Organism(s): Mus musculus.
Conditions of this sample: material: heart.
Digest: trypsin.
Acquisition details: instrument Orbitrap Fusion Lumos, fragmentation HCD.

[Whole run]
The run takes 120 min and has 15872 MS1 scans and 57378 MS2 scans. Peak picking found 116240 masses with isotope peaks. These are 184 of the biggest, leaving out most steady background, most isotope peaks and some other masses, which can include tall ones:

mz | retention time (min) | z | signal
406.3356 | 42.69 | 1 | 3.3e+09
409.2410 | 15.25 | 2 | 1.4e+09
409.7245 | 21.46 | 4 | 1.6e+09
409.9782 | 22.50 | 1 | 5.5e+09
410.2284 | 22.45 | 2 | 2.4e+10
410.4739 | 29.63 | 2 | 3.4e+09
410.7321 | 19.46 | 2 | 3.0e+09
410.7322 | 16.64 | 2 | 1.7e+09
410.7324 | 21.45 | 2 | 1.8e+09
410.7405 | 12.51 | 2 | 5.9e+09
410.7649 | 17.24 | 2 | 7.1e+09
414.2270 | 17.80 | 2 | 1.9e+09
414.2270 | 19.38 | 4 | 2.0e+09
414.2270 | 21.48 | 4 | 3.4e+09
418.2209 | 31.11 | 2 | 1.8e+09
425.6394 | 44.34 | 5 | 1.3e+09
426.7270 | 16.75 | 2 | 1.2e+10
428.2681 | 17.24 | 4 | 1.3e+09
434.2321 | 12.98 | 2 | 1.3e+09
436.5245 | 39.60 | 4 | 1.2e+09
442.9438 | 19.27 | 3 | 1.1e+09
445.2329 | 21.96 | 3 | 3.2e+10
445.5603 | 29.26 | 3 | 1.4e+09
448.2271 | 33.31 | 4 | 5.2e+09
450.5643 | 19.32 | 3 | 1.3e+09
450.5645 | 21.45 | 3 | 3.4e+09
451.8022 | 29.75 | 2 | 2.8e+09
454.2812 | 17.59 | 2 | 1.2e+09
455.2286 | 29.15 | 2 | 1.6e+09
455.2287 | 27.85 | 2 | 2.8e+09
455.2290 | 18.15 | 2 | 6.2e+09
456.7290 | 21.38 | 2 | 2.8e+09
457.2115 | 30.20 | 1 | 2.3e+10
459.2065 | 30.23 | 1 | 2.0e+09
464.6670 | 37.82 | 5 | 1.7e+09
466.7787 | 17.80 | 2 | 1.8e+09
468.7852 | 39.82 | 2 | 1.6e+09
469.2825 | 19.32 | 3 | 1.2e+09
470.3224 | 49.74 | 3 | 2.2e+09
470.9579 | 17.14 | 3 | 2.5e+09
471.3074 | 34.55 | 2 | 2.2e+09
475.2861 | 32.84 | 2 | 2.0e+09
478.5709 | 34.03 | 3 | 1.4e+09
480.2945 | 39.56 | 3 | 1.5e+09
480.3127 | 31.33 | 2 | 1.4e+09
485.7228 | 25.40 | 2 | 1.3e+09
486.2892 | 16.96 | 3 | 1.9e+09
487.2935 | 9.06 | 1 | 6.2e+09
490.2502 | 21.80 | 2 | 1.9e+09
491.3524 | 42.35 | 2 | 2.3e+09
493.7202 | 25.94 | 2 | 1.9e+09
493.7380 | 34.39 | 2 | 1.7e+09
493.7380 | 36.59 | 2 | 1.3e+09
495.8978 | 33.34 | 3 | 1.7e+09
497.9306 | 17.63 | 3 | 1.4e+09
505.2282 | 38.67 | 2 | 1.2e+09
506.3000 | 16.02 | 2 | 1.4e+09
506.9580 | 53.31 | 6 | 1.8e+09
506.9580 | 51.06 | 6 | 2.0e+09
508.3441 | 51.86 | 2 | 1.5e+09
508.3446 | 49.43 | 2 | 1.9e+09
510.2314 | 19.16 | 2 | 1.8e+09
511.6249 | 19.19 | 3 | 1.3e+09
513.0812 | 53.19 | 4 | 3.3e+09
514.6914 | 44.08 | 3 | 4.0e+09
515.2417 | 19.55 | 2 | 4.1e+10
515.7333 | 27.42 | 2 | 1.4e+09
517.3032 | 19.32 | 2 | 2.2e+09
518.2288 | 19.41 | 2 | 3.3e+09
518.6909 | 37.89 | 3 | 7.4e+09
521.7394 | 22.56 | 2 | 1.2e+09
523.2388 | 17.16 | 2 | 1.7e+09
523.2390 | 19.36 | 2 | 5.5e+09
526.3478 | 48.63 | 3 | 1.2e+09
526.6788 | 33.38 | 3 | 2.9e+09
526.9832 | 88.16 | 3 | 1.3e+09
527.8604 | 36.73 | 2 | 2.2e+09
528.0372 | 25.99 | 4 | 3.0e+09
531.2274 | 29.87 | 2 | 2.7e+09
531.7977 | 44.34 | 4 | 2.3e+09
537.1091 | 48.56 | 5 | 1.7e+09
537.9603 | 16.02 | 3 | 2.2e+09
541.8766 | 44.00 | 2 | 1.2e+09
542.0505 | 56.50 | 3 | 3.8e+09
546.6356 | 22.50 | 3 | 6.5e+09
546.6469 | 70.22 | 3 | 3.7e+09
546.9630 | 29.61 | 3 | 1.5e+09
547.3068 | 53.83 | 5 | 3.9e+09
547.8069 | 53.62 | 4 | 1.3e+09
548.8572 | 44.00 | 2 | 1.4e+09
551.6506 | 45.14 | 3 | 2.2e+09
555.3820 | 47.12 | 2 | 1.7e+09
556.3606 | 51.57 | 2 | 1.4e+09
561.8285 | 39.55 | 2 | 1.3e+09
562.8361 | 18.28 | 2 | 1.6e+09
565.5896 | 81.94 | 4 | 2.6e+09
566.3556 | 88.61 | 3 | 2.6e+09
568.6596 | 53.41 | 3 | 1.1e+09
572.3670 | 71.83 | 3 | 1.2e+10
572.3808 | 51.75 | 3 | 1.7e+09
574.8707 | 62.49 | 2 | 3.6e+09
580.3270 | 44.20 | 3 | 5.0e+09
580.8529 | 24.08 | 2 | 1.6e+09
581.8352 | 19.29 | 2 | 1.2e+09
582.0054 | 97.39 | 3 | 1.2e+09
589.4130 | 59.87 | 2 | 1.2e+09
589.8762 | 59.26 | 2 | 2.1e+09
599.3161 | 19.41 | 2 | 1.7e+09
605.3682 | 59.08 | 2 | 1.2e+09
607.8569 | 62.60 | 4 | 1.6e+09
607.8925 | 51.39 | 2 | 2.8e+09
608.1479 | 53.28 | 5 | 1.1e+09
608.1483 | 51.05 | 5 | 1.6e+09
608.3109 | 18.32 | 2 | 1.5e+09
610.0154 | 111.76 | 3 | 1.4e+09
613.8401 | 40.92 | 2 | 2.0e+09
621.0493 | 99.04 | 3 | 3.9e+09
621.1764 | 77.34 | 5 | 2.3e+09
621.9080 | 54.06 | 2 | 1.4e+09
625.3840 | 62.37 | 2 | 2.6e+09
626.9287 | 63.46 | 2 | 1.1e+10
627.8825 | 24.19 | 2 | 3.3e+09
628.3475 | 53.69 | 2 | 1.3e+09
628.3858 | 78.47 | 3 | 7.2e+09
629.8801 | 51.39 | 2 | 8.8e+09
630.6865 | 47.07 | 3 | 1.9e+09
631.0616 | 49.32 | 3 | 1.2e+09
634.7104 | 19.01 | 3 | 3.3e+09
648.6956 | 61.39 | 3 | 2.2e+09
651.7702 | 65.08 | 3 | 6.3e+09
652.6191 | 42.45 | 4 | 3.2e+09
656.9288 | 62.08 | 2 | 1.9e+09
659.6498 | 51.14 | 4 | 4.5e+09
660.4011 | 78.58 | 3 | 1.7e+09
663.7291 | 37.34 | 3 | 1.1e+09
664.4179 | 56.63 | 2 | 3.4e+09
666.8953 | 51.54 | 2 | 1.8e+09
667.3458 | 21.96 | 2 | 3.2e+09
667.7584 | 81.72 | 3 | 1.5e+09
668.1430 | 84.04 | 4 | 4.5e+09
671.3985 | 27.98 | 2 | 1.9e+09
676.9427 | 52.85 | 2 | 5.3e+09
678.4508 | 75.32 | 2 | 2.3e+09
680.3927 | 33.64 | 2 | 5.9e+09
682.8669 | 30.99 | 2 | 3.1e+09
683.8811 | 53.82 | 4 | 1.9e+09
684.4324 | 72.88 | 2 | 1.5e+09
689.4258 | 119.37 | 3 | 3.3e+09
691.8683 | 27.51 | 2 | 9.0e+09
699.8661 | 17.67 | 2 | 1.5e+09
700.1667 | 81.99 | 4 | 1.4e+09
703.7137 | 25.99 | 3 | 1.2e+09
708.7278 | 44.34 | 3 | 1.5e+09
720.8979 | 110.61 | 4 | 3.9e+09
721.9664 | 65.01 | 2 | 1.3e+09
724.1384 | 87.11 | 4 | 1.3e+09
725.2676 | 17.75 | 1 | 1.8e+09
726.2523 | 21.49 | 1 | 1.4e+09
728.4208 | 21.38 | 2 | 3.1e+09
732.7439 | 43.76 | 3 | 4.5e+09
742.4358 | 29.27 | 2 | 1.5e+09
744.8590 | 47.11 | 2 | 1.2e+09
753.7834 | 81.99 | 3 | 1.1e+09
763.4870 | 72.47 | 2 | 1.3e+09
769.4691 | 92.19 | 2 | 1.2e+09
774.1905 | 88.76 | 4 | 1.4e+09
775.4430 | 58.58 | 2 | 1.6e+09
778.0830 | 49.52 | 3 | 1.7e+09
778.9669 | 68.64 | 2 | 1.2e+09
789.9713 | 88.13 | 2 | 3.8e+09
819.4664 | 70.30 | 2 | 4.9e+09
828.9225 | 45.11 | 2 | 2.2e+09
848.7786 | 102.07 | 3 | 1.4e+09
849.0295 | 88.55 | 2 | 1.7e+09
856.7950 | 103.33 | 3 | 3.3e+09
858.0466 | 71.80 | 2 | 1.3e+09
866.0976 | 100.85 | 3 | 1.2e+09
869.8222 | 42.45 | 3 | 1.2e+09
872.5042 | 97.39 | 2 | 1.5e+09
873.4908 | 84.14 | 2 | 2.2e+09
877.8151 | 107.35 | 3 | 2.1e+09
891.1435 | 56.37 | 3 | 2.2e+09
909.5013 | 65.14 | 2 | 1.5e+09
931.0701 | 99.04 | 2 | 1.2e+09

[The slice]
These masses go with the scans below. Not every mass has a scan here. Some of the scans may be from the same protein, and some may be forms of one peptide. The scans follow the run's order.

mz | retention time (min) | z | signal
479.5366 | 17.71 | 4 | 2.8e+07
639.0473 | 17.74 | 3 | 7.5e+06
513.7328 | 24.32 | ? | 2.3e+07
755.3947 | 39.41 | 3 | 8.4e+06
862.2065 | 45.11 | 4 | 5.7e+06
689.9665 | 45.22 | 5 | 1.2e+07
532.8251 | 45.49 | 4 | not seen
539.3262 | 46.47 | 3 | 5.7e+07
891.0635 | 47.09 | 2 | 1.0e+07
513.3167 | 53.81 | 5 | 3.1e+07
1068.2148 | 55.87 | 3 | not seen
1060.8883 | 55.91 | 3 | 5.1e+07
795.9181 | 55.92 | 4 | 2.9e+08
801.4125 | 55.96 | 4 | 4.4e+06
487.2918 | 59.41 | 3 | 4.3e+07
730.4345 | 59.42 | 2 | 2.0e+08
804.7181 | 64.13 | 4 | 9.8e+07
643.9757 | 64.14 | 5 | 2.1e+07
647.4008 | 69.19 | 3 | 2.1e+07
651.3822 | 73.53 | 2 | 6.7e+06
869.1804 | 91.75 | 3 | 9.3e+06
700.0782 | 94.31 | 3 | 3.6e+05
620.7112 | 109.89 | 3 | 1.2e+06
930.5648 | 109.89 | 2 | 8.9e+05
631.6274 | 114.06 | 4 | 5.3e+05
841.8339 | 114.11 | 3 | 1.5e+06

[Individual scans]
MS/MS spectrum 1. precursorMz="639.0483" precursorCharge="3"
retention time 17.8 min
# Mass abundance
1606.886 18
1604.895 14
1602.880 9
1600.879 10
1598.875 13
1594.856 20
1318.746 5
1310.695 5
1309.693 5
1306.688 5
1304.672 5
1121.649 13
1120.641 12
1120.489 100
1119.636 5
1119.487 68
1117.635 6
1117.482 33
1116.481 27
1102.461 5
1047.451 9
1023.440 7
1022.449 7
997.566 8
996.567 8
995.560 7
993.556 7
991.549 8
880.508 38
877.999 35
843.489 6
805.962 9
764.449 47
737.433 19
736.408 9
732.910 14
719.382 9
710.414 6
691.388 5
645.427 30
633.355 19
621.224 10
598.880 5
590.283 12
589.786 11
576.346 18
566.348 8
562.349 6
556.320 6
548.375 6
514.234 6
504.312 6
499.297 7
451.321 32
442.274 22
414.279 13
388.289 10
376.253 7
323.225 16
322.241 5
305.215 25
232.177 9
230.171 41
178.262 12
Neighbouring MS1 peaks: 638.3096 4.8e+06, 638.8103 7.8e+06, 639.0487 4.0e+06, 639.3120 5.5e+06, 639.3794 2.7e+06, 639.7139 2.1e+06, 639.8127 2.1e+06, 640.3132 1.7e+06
Leading candidate: [TMTpro]-HGGYK[TMTpro]PTDK[TMTpro], probability 0.99
Protein: Creatine kinase M-type (Ckm, P07310)
Labelled peaks:
ion	m/z
whole tag	305.22
a1	414.28
b1	442.27
y1	451.32
b2	499.30
b3	556.32
y2	566.35
b5²⁺	576.35
y5²⁺	598.88
a4	691.39
int(GGYK[TMTpro])	710.41
b4	719.38
b8²⁺	732.91
y8²⁺	737.43
y4	764.45

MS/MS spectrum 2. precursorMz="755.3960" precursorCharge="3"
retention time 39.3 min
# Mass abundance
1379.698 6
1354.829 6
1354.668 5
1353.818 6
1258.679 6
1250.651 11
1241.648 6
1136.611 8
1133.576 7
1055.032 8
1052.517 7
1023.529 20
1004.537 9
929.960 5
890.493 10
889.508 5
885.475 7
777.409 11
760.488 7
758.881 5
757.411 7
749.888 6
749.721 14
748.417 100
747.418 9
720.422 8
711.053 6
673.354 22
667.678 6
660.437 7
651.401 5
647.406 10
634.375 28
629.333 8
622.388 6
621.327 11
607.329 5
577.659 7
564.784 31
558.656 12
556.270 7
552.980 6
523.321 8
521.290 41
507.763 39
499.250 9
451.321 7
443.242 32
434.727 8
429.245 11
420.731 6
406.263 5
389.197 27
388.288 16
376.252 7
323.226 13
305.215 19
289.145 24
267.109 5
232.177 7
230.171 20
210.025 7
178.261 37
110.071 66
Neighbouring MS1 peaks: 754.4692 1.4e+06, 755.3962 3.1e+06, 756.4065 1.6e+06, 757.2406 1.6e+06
Leading candidate: [TMTpro]-TDLNHENLK[TMTpro]GGDDLD, probability 0.99
Protein: Creatine kinase M-type (Ckm, P07310)
Labelled peaks:
ion	m/z
immonium H	110.07
int(HE)	267.11
whole tag	305.22
b1	406.26
b5-NH3²⁺	434.73
b5²⁺	443.24
b6-NH3²⁺	499.25
b6²⁺	507.76
b2	521.29
b7-NH3²⁺	556.27
b7²⁺	564.78
b8²⁺	621.33
b3	634.38
int(NLK[TMTpro])	660.44
a4	720.42
b4	748.42
precursor-NH3³⁺	749.72
y11²⁺	758.88
b5	885.48
y14²⁺	929.96
y7	1023.53
y8	1136.61
b8	1241.65
y9	1250.65
y10	1379.70

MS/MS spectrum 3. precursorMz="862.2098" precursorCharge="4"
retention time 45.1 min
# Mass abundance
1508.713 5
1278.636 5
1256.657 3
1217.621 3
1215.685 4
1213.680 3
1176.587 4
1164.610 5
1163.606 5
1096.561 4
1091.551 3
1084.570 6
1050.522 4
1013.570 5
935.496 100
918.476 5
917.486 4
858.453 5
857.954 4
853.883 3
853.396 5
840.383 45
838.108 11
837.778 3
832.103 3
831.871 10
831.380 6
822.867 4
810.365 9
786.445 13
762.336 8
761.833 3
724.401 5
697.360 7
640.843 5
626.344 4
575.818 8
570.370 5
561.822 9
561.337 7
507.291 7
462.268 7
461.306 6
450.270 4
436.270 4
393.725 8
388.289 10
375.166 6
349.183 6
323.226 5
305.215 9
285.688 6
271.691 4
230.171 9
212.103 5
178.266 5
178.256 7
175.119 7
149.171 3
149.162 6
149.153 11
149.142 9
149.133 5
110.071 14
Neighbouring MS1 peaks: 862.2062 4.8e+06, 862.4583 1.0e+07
Leading candidate: HK[TMTpro]TDLNHENLK[TMTpro]GGDDLDPNYVLSSR, probability 0.99
Protein: Creatine kinase M-type (Ckm, P07310)
Labelled peaks:
ion	m/z
immonium H	110.07
y1	175.12
int(PN)	212.10
b2²⁺	285.69
whole tag	305.22
y3	349.18
int(PNY)	375.17
b4²⁺	393.73
b5²⁺	450.27
y4	462.27
b6²⁺	507.29
y5	561.34
b2	570.37
b7²⁺	575.82
b9²⁺	697.36
y6	724.40
b4	786.45
b17³⁺	837.78
precursor-NH3⁴⁺	857.95
y8-H2O	917.49
y8-NH3	918.48
y8	935.50
b6	1013.57
y9	1050.52
y10	1163.61
y10 13C	1164.61
y11	1278.64

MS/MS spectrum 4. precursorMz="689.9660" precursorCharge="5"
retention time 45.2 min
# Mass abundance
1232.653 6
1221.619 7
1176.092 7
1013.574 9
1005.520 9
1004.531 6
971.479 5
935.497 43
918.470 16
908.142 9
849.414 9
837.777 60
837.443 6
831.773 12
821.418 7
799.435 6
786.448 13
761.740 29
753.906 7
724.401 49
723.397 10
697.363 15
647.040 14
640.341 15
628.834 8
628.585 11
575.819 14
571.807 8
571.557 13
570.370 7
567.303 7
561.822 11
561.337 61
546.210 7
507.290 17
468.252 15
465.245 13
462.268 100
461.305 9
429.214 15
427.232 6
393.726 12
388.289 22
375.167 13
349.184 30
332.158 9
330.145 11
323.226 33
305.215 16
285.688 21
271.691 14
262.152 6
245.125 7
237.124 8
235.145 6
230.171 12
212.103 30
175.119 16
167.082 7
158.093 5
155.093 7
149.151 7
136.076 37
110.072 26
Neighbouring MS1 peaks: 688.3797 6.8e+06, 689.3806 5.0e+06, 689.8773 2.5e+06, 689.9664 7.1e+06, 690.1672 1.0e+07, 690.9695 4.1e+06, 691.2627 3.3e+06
The same neutral mass as scan 3, at another charge and at about the same time. Shared peaks include that scan's b9²⁺, b17³⁺, y1, y3, y4, y5, y6 and y8.
Leading candidate: HK[TMTpro]TDLNHENLK[TMTpro]GGDDLDPNYVLSSR, probability 0.99
Protein: Creatine kinase M-type (Ckm, P07310)
Labelled peaks:
ion	m/z
immonium H	110.07
immonium Y	136.08
y1-NH3	158.09
y1	175.12
int(PN)	212.10
y2-NH3	245.13
y2	262.15
b2²⁺	285.69
whole tag	305.22
y3-NH3	332.16
y3	349.18
int(PNY)	375.17
b4²⁺	393.73
b8³⁺	427.23
y4	462.27
b9³⁺	465.25
y8²⁺	468.25
b6²⁺	507.29
y5	561.34
b7-NH3²⁺	567.30
b2	570.37
b7²⁺	575.82
b8²⁺	640.34
b11³⁺	647.04
b9²⁺	697.36
b14³⁺	723.40
y6	724.40
b10²⁺	753.91
b15³⁺	761.74
b4	786.45
b16³⁺	799.44
y7-NH3	821.42
b17³⁺	837.78
b19³⁺	908.14
y8-NH3	918.47
y8	935.50
b6	1013.57

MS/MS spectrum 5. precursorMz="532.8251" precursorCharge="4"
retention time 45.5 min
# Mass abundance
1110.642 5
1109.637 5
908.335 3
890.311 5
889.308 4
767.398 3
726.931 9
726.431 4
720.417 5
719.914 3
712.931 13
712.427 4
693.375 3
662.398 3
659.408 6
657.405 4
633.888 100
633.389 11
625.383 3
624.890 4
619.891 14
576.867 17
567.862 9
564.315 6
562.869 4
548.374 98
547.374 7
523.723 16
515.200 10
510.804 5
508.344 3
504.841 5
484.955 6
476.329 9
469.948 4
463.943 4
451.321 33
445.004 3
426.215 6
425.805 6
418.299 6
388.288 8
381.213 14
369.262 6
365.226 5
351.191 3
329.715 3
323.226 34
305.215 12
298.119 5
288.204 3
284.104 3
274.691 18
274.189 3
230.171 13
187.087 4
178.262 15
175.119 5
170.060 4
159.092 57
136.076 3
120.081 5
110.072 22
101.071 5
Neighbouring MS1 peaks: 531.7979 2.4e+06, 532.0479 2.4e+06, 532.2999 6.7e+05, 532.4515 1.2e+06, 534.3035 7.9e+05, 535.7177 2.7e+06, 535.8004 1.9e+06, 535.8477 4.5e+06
Leading candidate: [TMTpro]-K[TMTpro]LTGGSNWQPK[TMTpro], probability 0.99
Protein: Phosphatidylinositol-binding clathrin assembly protein (Picalm, Q7M6Y3)
Labelled peaks:
ion	m/z
immonium Q	101.07
immonium W	159.09
y2²⁺	274.69
whole tag	305.22
b1²⁺	369.26
b2²⁺	425.81
y1	451.32
b3²⁺	476.33
b4²⁺	504.84
y2	548.37
b6-H2O²⁺	567.86
b6²⁺	576.87
b7²⁺	633.89
y3-NH3	659.41
b8²⁺	726.93

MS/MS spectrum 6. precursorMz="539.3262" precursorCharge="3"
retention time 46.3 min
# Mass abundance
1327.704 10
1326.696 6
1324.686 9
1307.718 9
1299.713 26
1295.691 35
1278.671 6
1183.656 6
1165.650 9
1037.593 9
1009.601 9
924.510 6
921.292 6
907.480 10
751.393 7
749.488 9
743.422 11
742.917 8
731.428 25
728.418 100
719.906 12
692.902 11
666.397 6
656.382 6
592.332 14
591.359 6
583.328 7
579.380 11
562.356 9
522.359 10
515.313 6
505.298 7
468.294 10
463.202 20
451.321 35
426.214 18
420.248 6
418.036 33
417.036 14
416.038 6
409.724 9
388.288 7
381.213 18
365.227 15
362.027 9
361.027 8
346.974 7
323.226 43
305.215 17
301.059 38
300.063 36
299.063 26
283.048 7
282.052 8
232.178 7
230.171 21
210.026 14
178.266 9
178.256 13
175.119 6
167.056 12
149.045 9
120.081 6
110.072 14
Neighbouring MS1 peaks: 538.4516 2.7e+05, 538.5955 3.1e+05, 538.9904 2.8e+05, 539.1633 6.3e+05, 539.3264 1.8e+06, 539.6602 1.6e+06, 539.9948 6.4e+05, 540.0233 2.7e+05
Leading candidate: [TMTpro]-RFC[Carbamidomethyl]VGLQK[TMTpro], probability 0.90
Protein: Creatine kinase M-type (Ckm, P07310)
Labelled peaks:
ion	m/z
immonium F	120.08
whole tag	305.22
y1	451.32
y2-NH3	562.36
y2	579.38
b7²⁺	583.33
b2-NH3	591.36
y4	749.49
b3-NH3	751.39
b5-NH3	907.48
b5	924.51
a6	1009.60
b6	1037.59
b7	1165.65

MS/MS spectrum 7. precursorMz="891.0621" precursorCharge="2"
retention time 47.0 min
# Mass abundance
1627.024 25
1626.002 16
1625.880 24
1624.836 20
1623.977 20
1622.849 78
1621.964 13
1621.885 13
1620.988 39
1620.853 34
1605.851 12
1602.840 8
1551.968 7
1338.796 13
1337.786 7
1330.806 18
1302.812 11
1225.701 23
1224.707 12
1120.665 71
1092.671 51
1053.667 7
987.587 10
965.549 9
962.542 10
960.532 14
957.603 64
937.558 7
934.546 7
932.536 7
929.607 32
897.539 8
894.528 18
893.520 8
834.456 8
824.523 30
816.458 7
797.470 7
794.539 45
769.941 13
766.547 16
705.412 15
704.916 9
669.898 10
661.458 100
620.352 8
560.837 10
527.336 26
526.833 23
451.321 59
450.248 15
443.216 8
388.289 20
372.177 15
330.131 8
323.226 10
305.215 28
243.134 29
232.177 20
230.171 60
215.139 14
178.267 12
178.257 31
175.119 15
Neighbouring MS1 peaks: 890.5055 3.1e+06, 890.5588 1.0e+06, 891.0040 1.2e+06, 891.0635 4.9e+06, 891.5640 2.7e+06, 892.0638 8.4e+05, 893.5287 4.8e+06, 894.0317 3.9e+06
Leading candidate: [TMTpro]-GK[TMTpro]YYPLK[TMTpro], probability 0.95
Protein: Creatine kinase M-type (Ckm, P07310)
Labelled peaks:
ion	m/z
whole tag	305.22
y1	451.32
b4²⁺	560.84
y3	661.46
a2	766.55
b2	794.54
y4	824.52
a3	929.61
b3	957.60
y5	987.59
a4	1092.67
b4	1120.67
a6	1302.81
b6	1330.81

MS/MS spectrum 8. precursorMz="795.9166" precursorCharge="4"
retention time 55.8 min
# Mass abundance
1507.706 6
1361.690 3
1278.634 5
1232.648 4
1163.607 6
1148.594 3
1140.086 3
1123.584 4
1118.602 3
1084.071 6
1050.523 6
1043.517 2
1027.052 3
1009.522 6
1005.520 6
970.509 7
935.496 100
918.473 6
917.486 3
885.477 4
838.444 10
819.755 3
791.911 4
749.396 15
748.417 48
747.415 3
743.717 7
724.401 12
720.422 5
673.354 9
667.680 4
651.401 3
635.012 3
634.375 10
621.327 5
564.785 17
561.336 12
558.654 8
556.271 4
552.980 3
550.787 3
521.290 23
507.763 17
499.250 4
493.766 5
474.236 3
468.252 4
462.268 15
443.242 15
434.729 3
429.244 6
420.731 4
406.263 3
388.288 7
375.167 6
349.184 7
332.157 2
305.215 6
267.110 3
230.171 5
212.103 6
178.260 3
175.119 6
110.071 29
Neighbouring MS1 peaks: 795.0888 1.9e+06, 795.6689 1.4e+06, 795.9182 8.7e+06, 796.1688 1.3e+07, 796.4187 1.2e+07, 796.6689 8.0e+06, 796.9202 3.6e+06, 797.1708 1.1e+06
Relative to scan 4, the neutral mass is about 265.16 Da lighter. Recurring here: scan 4's y1, y3, y4, y5, y6, y8 and y8²⁺. Shifted by that mass, divided by the ion's charge: that scan's b4 to 521.29 (b2 here), b6 to 748.42 (b4 here), b7²⁺ to 443.24 (b5²⁺ here), b8²⁺ to 507.76 (b6²⁺ here), b9²⁺ to 564.79 (b7²⁺ here).
Leading candidate: [TMTpro]-TDLNHENLK[TMTpro]GGDDLDPNYVLSSR, probability 0.99
Protein: Creatine kinase M-type (Ckm, P07310)
Labelled peaks:
ion	m/z
immonium H	110.07
y1	175.12
int(PN)	212.10
int(HE)	267.11
whole tag	305.22
y3-NH3	332.16
y3	349.18
int(PNY)	375.17
b1	406.26
b5-NH3²⁺	434.73
b5²⁺	443.24
y4	462.27
y8²⁺	468.25
int(PNYV)	474.24
b6-NH3²⁺	499.25
b6²⁺	507.76
b2	521.29
b7-NH3²⁺	556.27
b9³⁺	558.65
y5	561.34
b7²⁺	564.79
b8²⁺	621.33
b3	634.38
b12³⁺	635.01
b13³⁺	673.35
a4	720.42
y6	724.40
b4	748.42
b15³⁺	749.40
b17³⁺	819.76
y7	838.44
b5	885.48
y8-H2O	917.49
y8-NH3	918.47
y8	935.50
y15²⁺	970.51
b13²⁺	1009.52
y16²⁺	1027.05
y9	1050.52
y17²⁺	1084.07
b15²⁺	1123.58
y18-NH3²⁺	1140.09
y18²⁺	1148.59
y10	1163.61
y11	1278.63
y14	1507.71

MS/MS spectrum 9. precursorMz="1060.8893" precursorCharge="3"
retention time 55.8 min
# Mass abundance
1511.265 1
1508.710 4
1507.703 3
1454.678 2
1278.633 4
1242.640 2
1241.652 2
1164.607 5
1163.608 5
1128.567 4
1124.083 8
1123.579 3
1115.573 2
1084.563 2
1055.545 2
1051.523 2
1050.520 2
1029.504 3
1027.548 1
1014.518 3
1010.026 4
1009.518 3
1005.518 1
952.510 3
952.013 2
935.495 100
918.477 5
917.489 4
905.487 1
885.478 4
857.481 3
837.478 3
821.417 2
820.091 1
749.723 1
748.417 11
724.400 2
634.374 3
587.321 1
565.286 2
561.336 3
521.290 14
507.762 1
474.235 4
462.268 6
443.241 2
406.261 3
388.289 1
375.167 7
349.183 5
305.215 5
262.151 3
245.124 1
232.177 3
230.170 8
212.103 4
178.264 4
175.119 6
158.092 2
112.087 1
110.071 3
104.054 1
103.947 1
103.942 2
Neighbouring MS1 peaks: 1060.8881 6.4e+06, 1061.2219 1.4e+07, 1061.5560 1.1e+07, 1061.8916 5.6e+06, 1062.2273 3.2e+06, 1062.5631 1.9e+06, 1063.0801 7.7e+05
The same neutral mass as scan 8, at another charge and at about the same time. Recurring here: that scan's y4, y5, y6, y8, y9, y10, y11 and y14.
Leading candidate: [TMTpro]-TDLNHENLK[TMTpro]GGDDLDPNYVLSSR, probability 0.99
Protein: Creatine kinase M-type (Ckm, P07310)
Labelled peaks:
ion	m/z
immonium H	110.07
immonium R-NH3	112.09
y1-NH3	158.09
y1	175.12
int(PN)	212.10
y2-NH3	245.12
y2	262.15
whole tag	305.22
y3	349.18
int(PNY)	375.17
b1	406.26
b5²⁺	443.24
y4	462.27
int(PNYV)	474.24
b6²⁺	507.76
b2	521.29
y5	561.34
int(PNYVL)	587.32
b3	634.37
y6	724.40
b4	748.42
y7-NH3	821.42
b9²⁺	837.48
b10-NH3²⁺	857.48
b5	885.48
y8-H2O	917.49
y8-NH3	918.48
y8	935.50
b12²⁺	952.01
b12²⁺ 13C	952.51
b13²⁺	1009.52
b13²⁺ 13C	1010.03
b6	1014.52
y9	1050.52
y9 13C	1051.52
b15²⁺	1123.58
b7	1128.57
y10	1163.61
y10 13C	1164.61
b8	1241.65
y11	1278.63
y14	1507.70
y14 13C	1508.71

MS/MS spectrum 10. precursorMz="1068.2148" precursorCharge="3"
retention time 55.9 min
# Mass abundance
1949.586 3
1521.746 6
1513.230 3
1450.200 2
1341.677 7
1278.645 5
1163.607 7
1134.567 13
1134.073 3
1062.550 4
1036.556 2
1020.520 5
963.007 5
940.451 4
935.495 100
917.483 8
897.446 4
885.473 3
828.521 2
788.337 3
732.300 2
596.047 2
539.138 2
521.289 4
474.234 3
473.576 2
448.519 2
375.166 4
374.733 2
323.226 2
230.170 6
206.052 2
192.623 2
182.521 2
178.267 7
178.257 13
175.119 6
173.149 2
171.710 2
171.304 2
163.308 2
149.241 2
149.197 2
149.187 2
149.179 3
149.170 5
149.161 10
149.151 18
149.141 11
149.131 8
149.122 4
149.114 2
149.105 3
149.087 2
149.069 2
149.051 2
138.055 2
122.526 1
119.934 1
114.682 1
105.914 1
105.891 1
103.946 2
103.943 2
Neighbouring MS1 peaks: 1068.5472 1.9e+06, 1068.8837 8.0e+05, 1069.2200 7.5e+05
Leading candidate: [TMTpro]-TDLNHENLK[TMTpro]GGDDLDPNYVLSSR plus a sodium ion in place of a proton (+21.982 Da), site not determined, probability 0.40
Protein: Creatine kinase M-type (Ckm, P07310), if the peptide is right
Labelled peaks:
ion	m/z
y1	175.12
int(PNY)	375.17
int(PNYV)	474.23
b2	521.29
b5	885.47
y8-H2O	917.48
y8	935.50
b12²⁺	963.01
b13²⁺	1020.52
precursor-NH3³⁺	1062.55
b15²⁺	1134.57
y10	1163.61
y11	1278.65
y21²⁺	1341.68

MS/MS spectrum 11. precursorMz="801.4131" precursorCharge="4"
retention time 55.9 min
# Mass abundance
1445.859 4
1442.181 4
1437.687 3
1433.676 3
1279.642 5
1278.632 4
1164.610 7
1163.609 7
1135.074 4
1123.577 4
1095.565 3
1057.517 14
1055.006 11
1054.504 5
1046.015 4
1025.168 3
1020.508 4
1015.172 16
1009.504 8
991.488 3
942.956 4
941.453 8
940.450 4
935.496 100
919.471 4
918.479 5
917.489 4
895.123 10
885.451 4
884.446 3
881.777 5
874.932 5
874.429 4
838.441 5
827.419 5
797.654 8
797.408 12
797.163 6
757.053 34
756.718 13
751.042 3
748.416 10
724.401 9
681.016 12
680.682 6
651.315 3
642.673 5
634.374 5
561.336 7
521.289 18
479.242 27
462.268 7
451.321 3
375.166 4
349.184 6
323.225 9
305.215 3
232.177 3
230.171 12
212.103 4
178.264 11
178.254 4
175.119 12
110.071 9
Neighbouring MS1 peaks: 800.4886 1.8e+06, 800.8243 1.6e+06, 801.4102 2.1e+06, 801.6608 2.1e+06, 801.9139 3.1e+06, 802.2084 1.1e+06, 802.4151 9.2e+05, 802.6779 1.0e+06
Against scan 9, this peptide measures about 21.98 Da heavier. Shared peaks include that scan's y1, y3, y4, y5, y6, y8, y10 and y11.
Leading candidate: [TMTpro]-TDLNHENLK[TMTpro]GGDDLDPNYVLSSR with a sodium ion in place of a proton (+21.982 Da) (unlocalised), probability 0.90
Protein: Creatine kinase M-type (Ckm, P07310)
Labelled peaks:
ion	m/z
immonium H	110.07
y1	175.12
int(PN)	212.10
whole tag	305.22
y3	349.18
int(PNY)	375.17
y4	462.27
b2	521.29
y5	561.34
b3	634.37
b13³⁺	680.68
b13³⁺ 13C	681.02
y6	724.40
b4	748.42
b15³⁺	756.72
b15³⁺ 13C	757.05
precursor-NH3⁴⁺	797.16
precursor-NH3⁴⁺ 13C	797.41
precursor-NH3⁴⁺ 13C2	797.65
y7	838.44
y8-H2O	917.49
y8	935.50
y10	1163.61
y10 13C	1164.61
y11	1278.63
y11 13C	1279.64

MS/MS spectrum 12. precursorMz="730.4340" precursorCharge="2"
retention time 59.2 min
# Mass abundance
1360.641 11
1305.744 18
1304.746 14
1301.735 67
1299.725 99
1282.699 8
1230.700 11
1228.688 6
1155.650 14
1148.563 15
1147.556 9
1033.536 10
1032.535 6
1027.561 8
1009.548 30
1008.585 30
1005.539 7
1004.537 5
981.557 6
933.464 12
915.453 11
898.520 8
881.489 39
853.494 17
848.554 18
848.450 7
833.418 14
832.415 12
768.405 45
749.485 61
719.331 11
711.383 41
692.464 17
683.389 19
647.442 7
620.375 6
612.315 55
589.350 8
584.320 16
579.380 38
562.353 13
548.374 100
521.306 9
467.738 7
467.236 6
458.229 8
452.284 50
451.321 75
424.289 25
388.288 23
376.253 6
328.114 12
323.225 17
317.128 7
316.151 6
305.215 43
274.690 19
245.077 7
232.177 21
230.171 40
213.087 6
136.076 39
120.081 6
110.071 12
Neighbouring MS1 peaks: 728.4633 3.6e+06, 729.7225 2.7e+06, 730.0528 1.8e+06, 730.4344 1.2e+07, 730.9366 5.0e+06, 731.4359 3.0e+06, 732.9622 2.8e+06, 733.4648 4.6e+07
Compared with scan 6, this peptide measures about 156.10 Da lighter. The peaks in common include scan 6's y1, y2 and y4. Shifted by that mass: that scan's b5 to 768.41 (b4 here), b6 to 881.49 (b5 here), b7 to 1009.55 (b6 here).
Leading candidate: [TMTpro]-FC[Carbamidomethyl]VGLQK[TMTpro], probability 0.99
Protein: Creatine kinase M-type (Ckm, P07310)
Labelled peaks:
ion	m/z
immonium F	120.08
whole tag	305.22
int(C[Carbamidomethyl]VG)	317.13
a1	424.29
y1	451.32
b1	452.28
y2-NH3	562.35
y2	579.38
a2	584.32
b2	612.32
a3	683.39
y3	692.46
b3	711.38
y4	749.49
b4	768.41
y5	848.55
a5	853.49
b5	881.49
a6	981.56
y6	1008.59
b6	1009.55

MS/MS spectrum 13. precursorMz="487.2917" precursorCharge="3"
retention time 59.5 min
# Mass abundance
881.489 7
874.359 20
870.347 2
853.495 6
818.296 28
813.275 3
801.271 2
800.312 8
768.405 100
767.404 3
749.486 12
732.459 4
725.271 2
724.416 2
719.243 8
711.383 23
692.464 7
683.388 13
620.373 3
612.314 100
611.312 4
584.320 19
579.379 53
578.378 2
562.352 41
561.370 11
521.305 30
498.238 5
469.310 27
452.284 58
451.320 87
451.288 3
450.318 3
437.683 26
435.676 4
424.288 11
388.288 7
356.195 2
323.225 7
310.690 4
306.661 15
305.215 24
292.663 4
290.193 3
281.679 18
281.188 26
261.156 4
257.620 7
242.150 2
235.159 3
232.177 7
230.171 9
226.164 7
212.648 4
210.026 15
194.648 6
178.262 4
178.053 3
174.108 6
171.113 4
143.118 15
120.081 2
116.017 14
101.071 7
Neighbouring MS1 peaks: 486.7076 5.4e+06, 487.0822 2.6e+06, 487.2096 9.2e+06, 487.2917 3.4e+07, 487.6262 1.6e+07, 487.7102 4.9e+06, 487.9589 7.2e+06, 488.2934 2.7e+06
The same neutral mass as scan 12, at another charge and at about the same time. Shared peaks include that scan's b2, b3, b4, b5, y1, y2, y3 and y4.
Leading candidate: [TMTpro]-FC[Carbamidomethyl]VGLQK[TMTpro], probability 0.99
Protein: Creatine kinase M-type (Ckm, P07310)
Labelled peaks:
ion	m/z
immonium Q	101.07
immonium F	120.08
int(GL-CO)	143.12
int(GL)	171.11
y1²⁺	226.16
int(LQ)	242.15
y2-NH3²⁺	281.68
y2²⁺	290.19
whole tag	305.22
a1	424.29
y1	451.32
b1	452.28
y2-H2O	561.37
y2-NH3	562.35
y2	579.38
a2	584.32
b2	612.31
a3	683.39
y3	692.46
b3	711.38
y4-NH3	732.46
y4	749.49
b4	768.41
a5	853.50
b5	881.49

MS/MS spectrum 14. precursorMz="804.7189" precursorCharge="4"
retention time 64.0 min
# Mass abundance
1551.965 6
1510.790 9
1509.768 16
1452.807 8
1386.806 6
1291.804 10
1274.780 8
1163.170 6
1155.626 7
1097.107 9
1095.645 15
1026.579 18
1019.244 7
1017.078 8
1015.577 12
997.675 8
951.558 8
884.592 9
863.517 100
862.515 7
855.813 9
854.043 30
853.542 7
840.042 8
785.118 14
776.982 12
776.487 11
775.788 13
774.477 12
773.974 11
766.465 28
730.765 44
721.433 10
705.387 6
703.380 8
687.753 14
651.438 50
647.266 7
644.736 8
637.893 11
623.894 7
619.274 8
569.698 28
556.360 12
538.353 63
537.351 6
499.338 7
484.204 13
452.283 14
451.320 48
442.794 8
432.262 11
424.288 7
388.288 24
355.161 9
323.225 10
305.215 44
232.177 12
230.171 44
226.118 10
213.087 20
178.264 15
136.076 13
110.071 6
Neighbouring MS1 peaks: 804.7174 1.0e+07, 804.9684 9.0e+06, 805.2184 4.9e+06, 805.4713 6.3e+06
Leading candidate: [TMTpro]-FK[TMTpro]LNYK[TMTpro]PQEEYPDLSK[TMTpro], probability 0.99
Protein: Creatine kinase M-type (Ckm, P07310)
Labelled peaks:
ion	m/z
immonium Y	136.08
int(PD)	213.09
int(PQ)	226.12
whole tag	305.22
int(PQE)	355.16
a1	424.29
y5²⁺	432.26
b2²⁺	442.79
y1	451.32
b1	452.28
int(PQEE)	484.20
b3²⁺	499.34
y2	538.35
b4²⁺	556.36
b6³⁺	569.70
b5²⁺	637.89
b8³⁺	644.74
int(PQEEY)	647.27
y3	651.44
b9³⁺	687.75
b10³⁺	730.77
y4	766.47
b11³⁺	785.12
b6²⁺	854.04
b13³⁺	855.81
y5	863.52
b2	884.59
b3	997.68
y6	1026.58
b10²⁺	1095.65
y7	1155.63
b5	1274.78
y10	1509.77

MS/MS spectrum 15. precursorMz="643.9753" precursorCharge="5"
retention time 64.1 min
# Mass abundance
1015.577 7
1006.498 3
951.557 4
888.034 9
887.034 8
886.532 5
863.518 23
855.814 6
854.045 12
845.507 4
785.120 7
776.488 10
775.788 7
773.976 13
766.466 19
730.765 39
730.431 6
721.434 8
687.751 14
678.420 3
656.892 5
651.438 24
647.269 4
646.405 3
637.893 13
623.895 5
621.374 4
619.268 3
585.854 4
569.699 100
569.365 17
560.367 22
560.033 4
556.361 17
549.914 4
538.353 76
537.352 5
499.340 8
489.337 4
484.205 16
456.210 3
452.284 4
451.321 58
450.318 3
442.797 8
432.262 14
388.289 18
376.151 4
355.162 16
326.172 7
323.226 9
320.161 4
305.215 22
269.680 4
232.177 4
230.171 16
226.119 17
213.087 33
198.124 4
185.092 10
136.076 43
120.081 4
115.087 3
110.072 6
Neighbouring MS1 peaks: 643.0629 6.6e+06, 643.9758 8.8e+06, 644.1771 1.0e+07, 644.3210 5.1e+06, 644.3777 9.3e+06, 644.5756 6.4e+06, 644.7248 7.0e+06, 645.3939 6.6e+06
Same neutral mass as scan 14, in a different charge state and at about the same time. The peaks in common include that scan's b11³⁺, b13³⁺, y1, y2, y3, y4, y5 and y5²⁺.
Leading candidate: [TMTpro]-FK[TMTpro]LNYK[TMTpro]PQEEYPDLSK[TMTpro], probability 0.99
Protein: Creatine kinase M-type (Ckm, P07310)
Labelled peaks:
ion	m/z
immonium F	120.08
immonium Y	136.08
int(PD-CO)	185.09
int(PQ-CO)	198.12
int(PD)	213.09
int(PQ)	226.12
y2²⁺	269.68
whole tag	305.22
int(PDL)	326.17
int(PQE)	355.16
int(YPD)	376.15
y5²⁺	432.26
b2²⁺	442.80
y1	451.32
b1	452.28
int(PQEE)	484.21
b3²⁺	499.34
y2	538.35
b4²⁺	556.36
b6³⁺	569.70
b5²⁺	637.89
int(PQEEY)	647.27
y3	651.44
b9³⁺	687.75
b10³⁺	730.77
y4	766.47
b11³⁺	785.12
y5-H2O	845.51
b6²⁺	854.05
b13³⁺	855.81
y5	863.52

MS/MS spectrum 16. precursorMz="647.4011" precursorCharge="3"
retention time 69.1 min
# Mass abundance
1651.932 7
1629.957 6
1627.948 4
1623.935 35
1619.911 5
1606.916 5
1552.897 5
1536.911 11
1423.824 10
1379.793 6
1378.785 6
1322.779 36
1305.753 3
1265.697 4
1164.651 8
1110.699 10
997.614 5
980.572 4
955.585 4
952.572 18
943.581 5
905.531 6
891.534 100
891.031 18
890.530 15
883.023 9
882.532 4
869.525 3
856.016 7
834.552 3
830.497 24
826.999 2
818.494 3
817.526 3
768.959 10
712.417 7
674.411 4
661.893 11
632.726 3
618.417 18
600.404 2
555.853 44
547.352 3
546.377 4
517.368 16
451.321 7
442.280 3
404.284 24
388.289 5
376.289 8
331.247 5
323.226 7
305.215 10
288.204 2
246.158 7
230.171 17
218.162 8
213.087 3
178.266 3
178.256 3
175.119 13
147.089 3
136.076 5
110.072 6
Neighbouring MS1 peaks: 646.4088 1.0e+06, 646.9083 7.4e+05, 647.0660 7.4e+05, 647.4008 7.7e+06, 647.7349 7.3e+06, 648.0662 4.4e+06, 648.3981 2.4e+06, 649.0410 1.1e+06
Leading candidate: [TMTpro]-VLTPDLYNK[TMTpro]LR, probability 0.99
Protein: Creatine kinase M-type (Ckm, P07310)
Labelled peaks:
ion	m/z
immonium Y	136.08
y1	175.12
int(PD)	213.09
y2	288.20
whole tag	305.22
a1	376.29
b1	404.28
b2	517.37
int(NK[TMTpro])	547.35
y6²⁺	555.85
b3-H2O	600.40
b3	618.42
y8²⁺	661.89
y9²⁺	712.42
y10²⁺	768.96
y4-NH3	817.53
b9²⁺	827.00
b5	830.50
y4	834.55
b6	943.58
y5	997.61
y6	1110.70
y8-NH3	1305.75
y8	1322.78
y9	1423.82
y10	1536.91

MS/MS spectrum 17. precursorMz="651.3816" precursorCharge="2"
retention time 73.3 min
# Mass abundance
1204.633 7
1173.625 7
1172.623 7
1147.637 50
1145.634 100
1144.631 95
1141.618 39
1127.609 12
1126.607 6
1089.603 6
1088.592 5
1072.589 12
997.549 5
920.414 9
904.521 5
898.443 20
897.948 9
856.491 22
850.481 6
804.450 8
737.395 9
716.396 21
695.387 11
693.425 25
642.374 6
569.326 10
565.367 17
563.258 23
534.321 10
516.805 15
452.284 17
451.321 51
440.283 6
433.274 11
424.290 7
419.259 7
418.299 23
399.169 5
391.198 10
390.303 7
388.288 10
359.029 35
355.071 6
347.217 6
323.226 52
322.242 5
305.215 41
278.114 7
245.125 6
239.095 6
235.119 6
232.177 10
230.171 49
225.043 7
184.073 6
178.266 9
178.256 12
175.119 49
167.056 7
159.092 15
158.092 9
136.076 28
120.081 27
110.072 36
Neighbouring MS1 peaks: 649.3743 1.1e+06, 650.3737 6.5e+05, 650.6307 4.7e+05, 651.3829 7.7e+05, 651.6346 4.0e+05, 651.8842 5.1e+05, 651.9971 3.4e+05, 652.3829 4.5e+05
Leading candidate: [TMTpro]-FIQYLASR, probability 0.99
Protein: Phosphatidylinositol-binding clathrin assembly protein (Picalm, Q7M6Y3) (or a close relative)
Labelled peaks:
ion	m/z
immonium F	120.08
immonium Y	136.08
y1-NH3	158.09
y1	175.12
y2-NH3	245.13
whole tag	305.22
a1	424.29
b1	452.28
b2	565.37
precursor-H2O²⁺	642.37
b3	693.43
y6	737.40
y7	850.48
b4	856.49

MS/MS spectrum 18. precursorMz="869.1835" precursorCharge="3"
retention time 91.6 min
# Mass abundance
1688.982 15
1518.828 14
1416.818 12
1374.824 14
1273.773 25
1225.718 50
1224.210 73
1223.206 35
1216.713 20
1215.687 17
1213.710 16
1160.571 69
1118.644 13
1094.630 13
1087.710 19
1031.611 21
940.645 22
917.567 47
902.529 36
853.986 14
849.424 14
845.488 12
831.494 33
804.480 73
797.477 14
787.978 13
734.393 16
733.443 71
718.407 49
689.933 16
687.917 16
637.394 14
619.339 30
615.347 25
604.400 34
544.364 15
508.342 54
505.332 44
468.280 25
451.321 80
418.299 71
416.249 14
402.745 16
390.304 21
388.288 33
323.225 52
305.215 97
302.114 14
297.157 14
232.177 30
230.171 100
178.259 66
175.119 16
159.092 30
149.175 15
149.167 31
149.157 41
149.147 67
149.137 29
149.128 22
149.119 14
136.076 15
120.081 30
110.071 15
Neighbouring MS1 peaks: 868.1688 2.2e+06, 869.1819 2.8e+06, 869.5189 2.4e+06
Leading candidate: [TMTpro]-LSVEALNSLTGEFK[TMTpro]GK[TMTpro], probability 0.99
Protein: Creatine kinase M-type (Ckm, P07310)
Labelled peaks:
ion	m/z
immonium F	120.08
whole tag	305.22
a1	390.30
b1	418.30
y1	451.32
b2	505.33
y2	508.34
y4²⁺	544.36
b3	604.40
y6²⁺	637.39
y7²⁺	687.92
b4	733.44
y9²⁺	787.98
b5	804.48
b6	917.57
y3	940.65
b7	1031.61
y4	1087.71
y15²⁺	1094.63
b8	1118.64
b9-H2O	1213.71
y6	1273.77
y7	1374.82
b12	1518.83
y10	1688.98

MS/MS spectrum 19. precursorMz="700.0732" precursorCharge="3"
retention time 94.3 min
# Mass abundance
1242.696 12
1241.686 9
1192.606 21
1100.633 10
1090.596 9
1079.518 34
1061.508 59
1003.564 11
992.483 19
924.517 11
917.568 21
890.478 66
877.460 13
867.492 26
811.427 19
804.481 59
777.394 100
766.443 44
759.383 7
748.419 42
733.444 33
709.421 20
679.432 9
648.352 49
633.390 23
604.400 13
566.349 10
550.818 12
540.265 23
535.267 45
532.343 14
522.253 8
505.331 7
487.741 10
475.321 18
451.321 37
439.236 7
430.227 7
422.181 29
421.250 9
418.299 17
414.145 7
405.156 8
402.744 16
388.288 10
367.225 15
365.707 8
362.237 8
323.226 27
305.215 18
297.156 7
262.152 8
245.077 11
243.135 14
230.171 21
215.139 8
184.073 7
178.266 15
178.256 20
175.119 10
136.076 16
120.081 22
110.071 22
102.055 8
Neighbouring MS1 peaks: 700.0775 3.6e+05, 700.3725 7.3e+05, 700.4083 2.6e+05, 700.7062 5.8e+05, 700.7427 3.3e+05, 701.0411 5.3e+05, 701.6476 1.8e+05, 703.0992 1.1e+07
Against scan 18, this peptide measures about 507.33 Da lighter. Shared peaks include scan 18's b1, b2, b3, b4, b5, b6 and y1. Shifted by that mass: scan 18's y6 to 766.44 (y4 here), y7 to 867.49 (y5 here).
Leading candidate: [TMTpro]-LSVEALNSLTGE[Dehydrated]FK[TMTpro], probability 0.85
Protein: Creatine kinase M-type (Ckm, P07310)
Labelled peaks:
ion	m/z
immonium E	102.06
immonium F	120.08
whole tag	305.22
b1	418.30
y1	451.32
b2	505.33
b3	604.40
y3	709.42
b4	733.44
y4	766.44
b5	804.48
y5	867.49
b6	917.57
b8-H2O	1100.63

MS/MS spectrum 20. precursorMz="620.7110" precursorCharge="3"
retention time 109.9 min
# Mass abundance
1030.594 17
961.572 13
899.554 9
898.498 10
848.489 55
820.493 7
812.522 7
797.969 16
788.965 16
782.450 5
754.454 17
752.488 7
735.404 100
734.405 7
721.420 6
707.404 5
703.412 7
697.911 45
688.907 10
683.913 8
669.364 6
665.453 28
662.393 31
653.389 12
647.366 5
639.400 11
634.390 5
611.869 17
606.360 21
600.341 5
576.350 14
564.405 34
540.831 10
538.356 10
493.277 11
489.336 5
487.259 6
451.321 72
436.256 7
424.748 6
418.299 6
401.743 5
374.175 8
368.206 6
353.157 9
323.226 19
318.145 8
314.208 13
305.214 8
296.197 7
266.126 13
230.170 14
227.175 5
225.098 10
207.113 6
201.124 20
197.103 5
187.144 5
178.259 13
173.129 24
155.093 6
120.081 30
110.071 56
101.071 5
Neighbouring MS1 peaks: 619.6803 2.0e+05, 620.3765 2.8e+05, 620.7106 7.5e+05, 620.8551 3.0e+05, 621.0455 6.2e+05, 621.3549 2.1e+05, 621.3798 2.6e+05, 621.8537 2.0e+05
Leading candidate: [TMTpro]-MGIEILSFTIK[TMTpro], probability 0.99
Protein: Flotillin-2 (Flot2, Q60634)
Labelled peaks:
ion	m/z
immonium F	120.08
int(LS-CO)	173.13
int(LS)	201.12
int(IL)	227.18
int(ILS-H2O)	296.20
whole tag	305.21
int(ILS)	314.21
b1	436.26
y1	451.32
b2	493.28
y2	564.41
b3	606.36
y3	665.45
b4	735.40
y4	812.52
a5	820.49
b5	848.49
y5	899.55
b6	961.57
b7-H2O	1030.59

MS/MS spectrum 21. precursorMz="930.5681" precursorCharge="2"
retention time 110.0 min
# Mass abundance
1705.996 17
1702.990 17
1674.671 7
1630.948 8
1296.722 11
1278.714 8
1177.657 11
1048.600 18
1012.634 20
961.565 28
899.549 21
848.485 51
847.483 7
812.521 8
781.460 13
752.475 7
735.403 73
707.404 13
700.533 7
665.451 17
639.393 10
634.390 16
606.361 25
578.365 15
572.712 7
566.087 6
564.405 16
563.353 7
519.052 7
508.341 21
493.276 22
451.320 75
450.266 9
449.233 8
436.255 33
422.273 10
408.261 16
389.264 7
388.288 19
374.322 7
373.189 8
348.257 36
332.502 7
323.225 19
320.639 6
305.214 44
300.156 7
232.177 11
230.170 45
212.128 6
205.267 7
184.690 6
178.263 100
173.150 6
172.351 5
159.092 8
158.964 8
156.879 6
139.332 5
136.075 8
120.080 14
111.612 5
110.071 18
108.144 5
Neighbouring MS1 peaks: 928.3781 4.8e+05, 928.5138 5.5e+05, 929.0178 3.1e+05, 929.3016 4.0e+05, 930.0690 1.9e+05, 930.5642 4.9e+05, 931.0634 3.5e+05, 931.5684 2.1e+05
Same neutral mass as scan 20, at another charge and at about the same time. Shared peaks include scan 20's b4, b5, b6, y1, y2, y3, y4 and y5.
Leading candidate: [TMTpro]-MGIEILSFTIK[TMTpro], probability 0.99
Protein: Flotillin-2 (Flot2, Q60634)
Labelled peaks:
ion	m/z
immonium F	120.08
int(GIE)	300.16
whole tag	305.21
a1	408.26
b1	436.26
y1	451.32
b2	493.28
y2	564.41
a3	578.37
b3	606.36
y3	665.45
a4	707.40
b4	735.40
y4	812.52
b5	848.49
y5	899.55
b6	961.57
y6	1012.63
b7	1048.60
b8-H2O	1177.66
b9-H2O	1278.71
b9	1296.72

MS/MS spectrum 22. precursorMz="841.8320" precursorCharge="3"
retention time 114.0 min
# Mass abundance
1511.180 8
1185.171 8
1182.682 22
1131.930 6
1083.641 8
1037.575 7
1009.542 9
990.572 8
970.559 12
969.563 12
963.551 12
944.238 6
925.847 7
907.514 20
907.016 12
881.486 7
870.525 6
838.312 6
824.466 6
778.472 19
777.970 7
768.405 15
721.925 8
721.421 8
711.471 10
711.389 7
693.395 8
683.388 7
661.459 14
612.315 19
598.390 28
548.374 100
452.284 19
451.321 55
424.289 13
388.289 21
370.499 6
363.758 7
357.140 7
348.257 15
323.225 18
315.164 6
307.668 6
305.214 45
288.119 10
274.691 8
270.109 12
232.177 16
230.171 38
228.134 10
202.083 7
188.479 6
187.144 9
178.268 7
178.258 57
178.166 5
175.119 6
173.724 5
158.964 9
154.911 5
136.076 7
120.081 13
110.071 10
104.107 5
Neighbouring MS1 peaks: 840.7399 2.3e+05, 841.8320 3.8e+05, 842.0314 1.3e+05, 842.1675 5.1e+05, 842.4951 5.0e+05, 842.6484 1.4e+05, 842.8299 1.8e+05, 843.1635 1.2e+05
Compared with scan 12, the neutral mass is about 1063.62 Da heavier. The peaks in common include scan 12's b1, b2, b3, b4, b5, b6 and y1.
Leading candidate: [TMTpro]-FC[Carbamidomethyl]VGLQK[TMTpro]IEEIFK[TMTpro], probability 0.99
Protein: Creatine kinase M-type (Ckm, P07310)
Labelled peaks:
ion	m/z
immonium F	120.08
whole tag	305.21
a1	424.29
y1	451.32
b1	452.28
y2	598.39
b2	612.32
a3	683.39
b3	711.39
y3	711.47
b7²⁺	721.42
b7²⁺ 13C	721.93
b4	768.41
b8²⁺	777.97
b5	881.49
b10²⁺	907.02
b10²⁺ 13C	907.51
b11²⁺	963.55
y5	969.56
y5 13C	970.56
b6	1009.54

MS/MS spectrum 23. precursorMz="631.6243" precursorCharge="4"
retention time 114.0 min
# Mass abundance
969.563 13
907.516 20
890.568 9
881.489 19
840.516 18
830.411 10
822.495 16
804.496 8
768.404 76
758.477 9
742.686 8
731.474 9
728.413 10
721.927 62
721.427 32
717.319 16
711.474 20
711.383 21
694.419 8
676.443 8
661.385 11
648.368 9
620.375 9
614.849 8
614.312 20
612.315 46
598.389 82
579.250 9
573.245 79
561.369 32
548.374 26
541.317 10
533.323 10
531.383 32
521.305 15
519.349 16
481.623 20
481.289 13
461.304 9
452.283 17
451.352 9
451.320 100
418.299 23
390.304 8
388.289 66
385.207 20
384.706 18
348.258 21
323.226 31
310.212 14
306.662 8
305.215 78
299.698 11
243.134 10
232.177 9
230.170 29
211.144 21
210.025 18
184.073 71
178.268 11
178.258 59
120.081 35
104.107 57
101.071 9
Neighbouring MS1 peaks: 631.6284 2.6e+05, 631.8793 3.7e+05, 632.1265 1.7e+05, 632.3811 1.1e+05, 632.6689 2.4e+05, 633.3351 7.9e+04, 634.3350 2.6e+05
Same neutral mass as scan 22, in a different charge state and at about the same time. The peaks in common include that scan's b3, b4, b5, b7²⁺, y1, y2, y3 and y5.
Leading candidate: [TMTpro]-FC[Carbamidomethyl]VGLQK[TMTpro]IEEIFK[TMTpro], probability 0.90
Protein: Creatine kinase M-type (Ckm, P07310)
Labelled peaks:
ion	m/z
immonium Q	101.07
immonium F	120.08
y2²⁺	299.70
whole tag	305.22
y1	451.32
b1	452.28
y2	598.39
b2	612.32
b3	711.38
y3	711.47
b7²⁺	721.43
int(GLQK[TMTpro])	731.47
b4	768.40
y4	840.52
b5	881.49
y5	969.56

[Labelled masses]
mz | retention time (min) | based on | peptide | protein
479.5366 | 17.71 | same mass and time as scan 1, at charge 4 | [TMTpro]-HGGYK[TMTpro]PTDK[TMTpro] | Ckm
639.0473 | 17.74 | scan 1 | [TMTpro]-HGGYK[TMTpro]PTDK[TMTpro] | Ckm
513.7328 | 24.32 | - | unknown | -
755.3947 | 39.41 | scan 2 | [TMTpro]-TDLNHENLK[TMTpro]GGDDLD | Ckm
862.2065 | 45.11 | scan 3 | HK[TMTpro]TDLNHENLK[TMTpro]GGDDLDPNYVLSSR | Ckm
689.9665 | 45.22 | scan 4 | HK[TMTpro]TDLNHENLK[TMTpro]GGDDLDPNYVLSSR | Ckm
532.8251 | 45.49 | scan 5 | [TMTpro]-K[TMTpro]LTGGSNWQPK[TMTpro] | Picalm
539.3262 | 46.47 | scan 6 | [TMTpro]-RFC[Carbamidomethyl]VGLQK[TMTpro] | Ckm
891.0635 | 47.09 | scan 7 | [TMTpro]-GK[TMTpro]YYPLK[TMTpro] | Ckm
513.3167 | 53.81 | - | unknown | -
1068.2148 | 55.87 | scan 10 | [TMTpro]-TDLNHENLK[TMTpro]GGDDLDPNYVLSSR + a sodium ion in place of a proton (+21.982 Da) (site open) (only a guess) | Ckm, if the peptide is right
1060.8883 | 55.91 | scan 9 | [TMTpro]-TDLNHENLK[TMTpro]GGDDLDPNYVLSSR | Ckm
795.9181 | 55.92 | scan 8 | [TMTpro]-TDLNHENLK[TMTpro]GGDDLDPNYVLSSR | Ckm
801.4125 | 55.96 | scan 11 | [TMTpro]-TDLNHENLK[TMTpro]GGDDLDPNYVLSSR plus a sodium ion in place of a proton (+21.982 Da), site not determined | Ckm
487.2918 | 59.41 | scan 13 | [TMTpro]-FC[Carbamidomethyl]VGLQK[TMTpro] | Ckm
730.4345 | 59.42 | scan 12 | [TMTpro]-FC[Carbamidomethyl]VGLQK[TMTpro] | Ckm
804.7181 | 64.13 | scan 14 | [TMTpro]-FK[TMTpro]LNYK[TMTpro]PQEEYPDLSK[TMTpro] | Ckm
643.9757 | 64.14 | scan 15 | [TMTpro]-FK[TMTpro]LNYK[TMTpro]PQEEYPDLSK[TMTpro] | Ckm
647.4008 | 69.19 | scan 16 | [TMTpro]-VLTPDLYNK[TMTpro]LR | Ckm
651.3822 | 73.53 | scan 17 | [TMTpro]-FIQYLASR | Picalm (or a close relative)
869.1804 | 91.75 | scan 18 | [TMTpro]-LSVEALNSLTGEFK[TMTpro]GK[TMTpro] | Ckm
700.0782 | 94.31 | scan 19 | [TMTpro]-LSVEALNSLTGE[Dehydrated]FK[TMTpro] | Ckm
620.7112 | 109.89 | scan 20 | [TMTpro]-MGIEILSFTIK[TMTpro] | Flot2
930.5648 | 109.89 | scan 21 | [TMTpro]-MGIEILSFTIK[TMTpro] | Flot2
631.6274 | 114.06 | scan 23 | [TMTpro]-FC[Carbamidomethyl]VGLQK[TMTpro]IEEIFK[TMTpro] | Ckm
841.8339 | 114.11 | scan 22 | [TMTpro]-FC[Carbamidomethyl]VGLQK[TMTpro]IEEIFK[TMTpro] | Ckm

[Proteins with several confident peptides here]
- Scans 1, 2, 3, 4, 6, 7, 8, 9, 11, 12, 13, 14, 15, 16, 18, 19, 22 and 23: 12 peptides of Creatine kinase M-type (Ckm, P07310). These scans cover residues 10-25, 33-43, 97-130, 157-177 and 252-265 of its 381 residues. Scan 10 may belong here too.
- Scans 5 and 17: 2 peptides of Phosphatidylinositol-binding clathrin assembly protein (Picalm, Q7M6Y3). These scans cover residues 93-100 and 571-581 of its 660 residues. 1 of the peptides could also come from a close relative.